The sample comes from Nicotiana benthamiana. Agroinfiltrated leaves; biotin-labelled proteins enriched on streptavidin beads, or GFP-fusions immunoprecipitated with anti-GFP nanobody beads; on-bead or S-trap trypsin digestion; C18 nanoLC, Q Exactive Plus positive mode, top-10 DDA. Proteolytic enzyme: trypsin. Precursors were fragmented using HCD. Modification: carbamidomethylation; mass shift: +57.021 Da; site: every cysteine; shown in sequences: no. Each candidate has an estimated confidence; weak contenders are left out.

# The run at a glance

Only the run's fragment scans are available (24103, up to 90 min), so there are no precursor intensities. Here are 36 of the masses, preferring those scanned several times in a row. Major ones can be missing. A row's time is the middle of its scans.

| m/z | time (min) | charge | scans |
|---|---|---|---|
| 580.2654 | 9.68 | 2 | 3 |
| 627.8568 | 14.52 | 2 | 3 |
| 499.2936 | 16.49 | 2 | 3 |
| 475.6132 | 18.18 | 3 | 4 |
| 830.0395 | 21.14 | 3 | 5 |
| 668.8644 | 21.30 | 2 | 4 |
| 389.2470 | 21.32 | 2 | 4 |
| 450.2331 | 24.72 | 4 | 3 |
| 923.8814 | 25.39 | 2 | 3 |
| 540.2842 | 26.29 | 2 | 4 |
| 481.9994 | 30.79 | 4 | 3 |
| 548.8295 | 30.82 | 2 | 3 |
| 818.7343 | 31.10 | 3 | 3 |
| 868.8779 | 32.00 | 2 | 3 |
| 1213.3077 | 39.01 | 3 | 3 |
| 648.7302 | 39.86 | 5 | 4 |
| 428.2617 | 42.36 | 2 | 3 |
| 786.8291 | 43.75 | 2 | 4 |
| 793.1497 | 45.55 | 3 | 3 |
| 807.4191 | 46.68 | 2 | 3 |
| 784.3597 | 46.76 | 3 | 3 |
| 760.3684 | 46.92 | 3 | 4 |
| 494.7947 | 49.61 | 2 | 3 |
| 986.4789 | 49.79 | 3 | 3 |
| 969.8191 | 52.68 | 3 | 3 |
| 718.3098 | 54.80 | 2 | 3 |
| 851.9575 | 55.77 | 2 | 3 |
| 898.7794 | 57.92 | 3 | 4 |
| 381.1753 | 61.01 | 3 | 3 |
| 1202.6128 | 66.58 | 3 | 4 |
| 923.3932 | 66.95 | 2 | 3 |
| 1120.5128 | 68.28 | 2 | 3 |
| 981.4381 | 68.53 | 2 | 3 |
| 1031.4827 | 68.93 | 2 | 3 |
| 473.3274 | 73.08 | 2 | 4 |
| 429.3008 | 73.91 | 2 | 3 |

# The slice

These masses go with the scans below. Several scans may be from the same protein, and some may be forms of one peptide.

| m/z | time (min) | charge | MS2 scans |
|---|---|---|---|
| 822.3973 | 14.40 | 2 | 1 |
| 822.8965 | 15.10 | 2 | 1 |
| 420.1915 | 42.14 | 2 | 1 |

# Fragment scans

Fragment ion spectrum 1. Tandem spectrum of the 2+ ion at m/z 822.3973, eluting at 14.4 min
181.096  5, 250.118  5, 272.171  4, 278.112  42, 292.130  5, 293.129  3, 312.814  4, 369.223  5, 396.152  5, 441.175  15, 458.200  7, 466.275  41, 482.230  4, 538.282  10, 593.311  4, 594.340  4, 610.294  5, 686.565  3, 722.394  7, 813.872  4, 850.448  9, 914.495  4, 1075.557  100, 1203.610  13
Interpreted peaks:
a2: 250.12
y2: 272.17
b2: 278.11
int. YQ: 292.13
y3: 369.22
b3: 441.18
y4: 466.28
int. QPQQ: 482.23
y9^2: 538.28
int. PQQQQ: 610.29
y6: 722.39
y7: 850.45
y9: 1075.56
y10: 1203.61
Best match: YNYQPQQQQPPPR
Match confidence: very strong, 99%
Source protein: Nucleolar protein 3-like (LOC104235692, A0A1U7X6S7, Nicotiana sylvestris)

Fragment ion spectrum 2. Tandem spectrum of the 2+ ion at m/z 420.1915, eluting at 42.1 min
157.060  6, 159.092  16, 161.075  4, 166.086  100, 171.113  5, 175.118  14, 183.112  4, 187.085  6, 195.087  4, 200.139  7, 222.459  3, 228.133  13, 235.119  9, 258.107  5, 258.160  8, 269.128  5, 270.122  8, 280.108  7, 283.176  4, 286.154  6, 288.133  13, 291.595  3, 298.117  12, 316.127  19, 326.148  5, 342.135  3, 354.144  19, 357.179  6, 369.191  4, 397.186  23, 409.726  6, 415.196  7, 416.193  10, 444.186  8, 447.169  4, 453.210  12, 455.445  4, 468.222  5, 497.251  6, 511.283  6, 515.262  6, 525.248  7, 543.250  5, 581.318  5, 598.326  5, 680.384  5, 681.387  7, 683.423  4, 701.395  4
Interpreted peaks: no ion series assigned
Best match: unidentified

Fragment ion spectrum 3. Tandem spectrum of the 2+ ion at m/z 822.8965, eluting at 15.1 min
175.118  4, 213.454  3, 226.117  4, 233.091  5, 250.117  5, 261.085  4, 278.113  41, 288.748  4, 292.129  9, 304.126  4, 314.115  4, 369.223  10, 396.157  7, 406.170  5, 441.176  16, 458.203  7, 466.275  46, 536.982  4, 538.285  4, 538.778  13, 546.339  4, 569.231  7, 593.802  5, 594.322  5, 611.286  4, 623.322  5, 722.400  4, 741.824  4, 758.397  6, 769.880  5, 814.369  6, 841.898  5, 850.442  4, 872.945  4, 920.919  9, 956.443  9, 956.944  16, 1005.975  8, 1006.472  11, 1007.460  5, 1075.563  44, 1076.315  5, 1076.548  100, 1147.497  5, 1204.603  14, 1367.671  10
Against scan 1, the neutral mass is about 1.00 Da heavier. The peaks in common include scan 1's b2, b3, y3, y4, y6 and y7. Moved by the same mass, divided by the ion's charge: that scan's y9 to 1076.55, y9^2 to 538.78, y10 to 1204.60.
Interpreted peaks:
y1: 175.12
int. QP: 226.12
a2: 250.12
b2-NH3: 261.09
b2: 278.11
int. YQ: 292.13
y3: 369.22
int. NYQ: 406.17
b3: 441.18
y4: 466.28
y9^2: 538.78
b4: 569.23
y6: 722.40
parent-NH3^2: 814.37
y7: 850.44
y9: 1076.55
y10: 1204.60
y11: 1367.67
Best match: YNYQPQ(deam)QQQPPPR
Match confidence: moderate, 75%
Alternatives: YNYQPQQ(deam)QQPPPR, very weak, 10%; YNYQ(deam)PQQQQPPPR, very weak, 5%
Localization is not certain.
Source protein: Nucleolar protein 3-like (LOC104235692, A0A1U7X6S7, Nicotiana sylvestris)

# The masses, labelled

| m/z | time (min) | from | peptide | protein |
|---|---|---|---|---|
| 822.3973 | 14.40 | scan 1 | YNYQPQQQQPPPR | Nucleolar protein 3-like (A0A1U7X6S7) |
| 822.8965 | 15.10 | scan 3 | YNYQPQ(deam)QQQPPPR (site uncertain) | Nucleolar protein 3-like (A0A1U7X6S7) |
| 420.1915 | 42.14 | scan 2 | no label | - |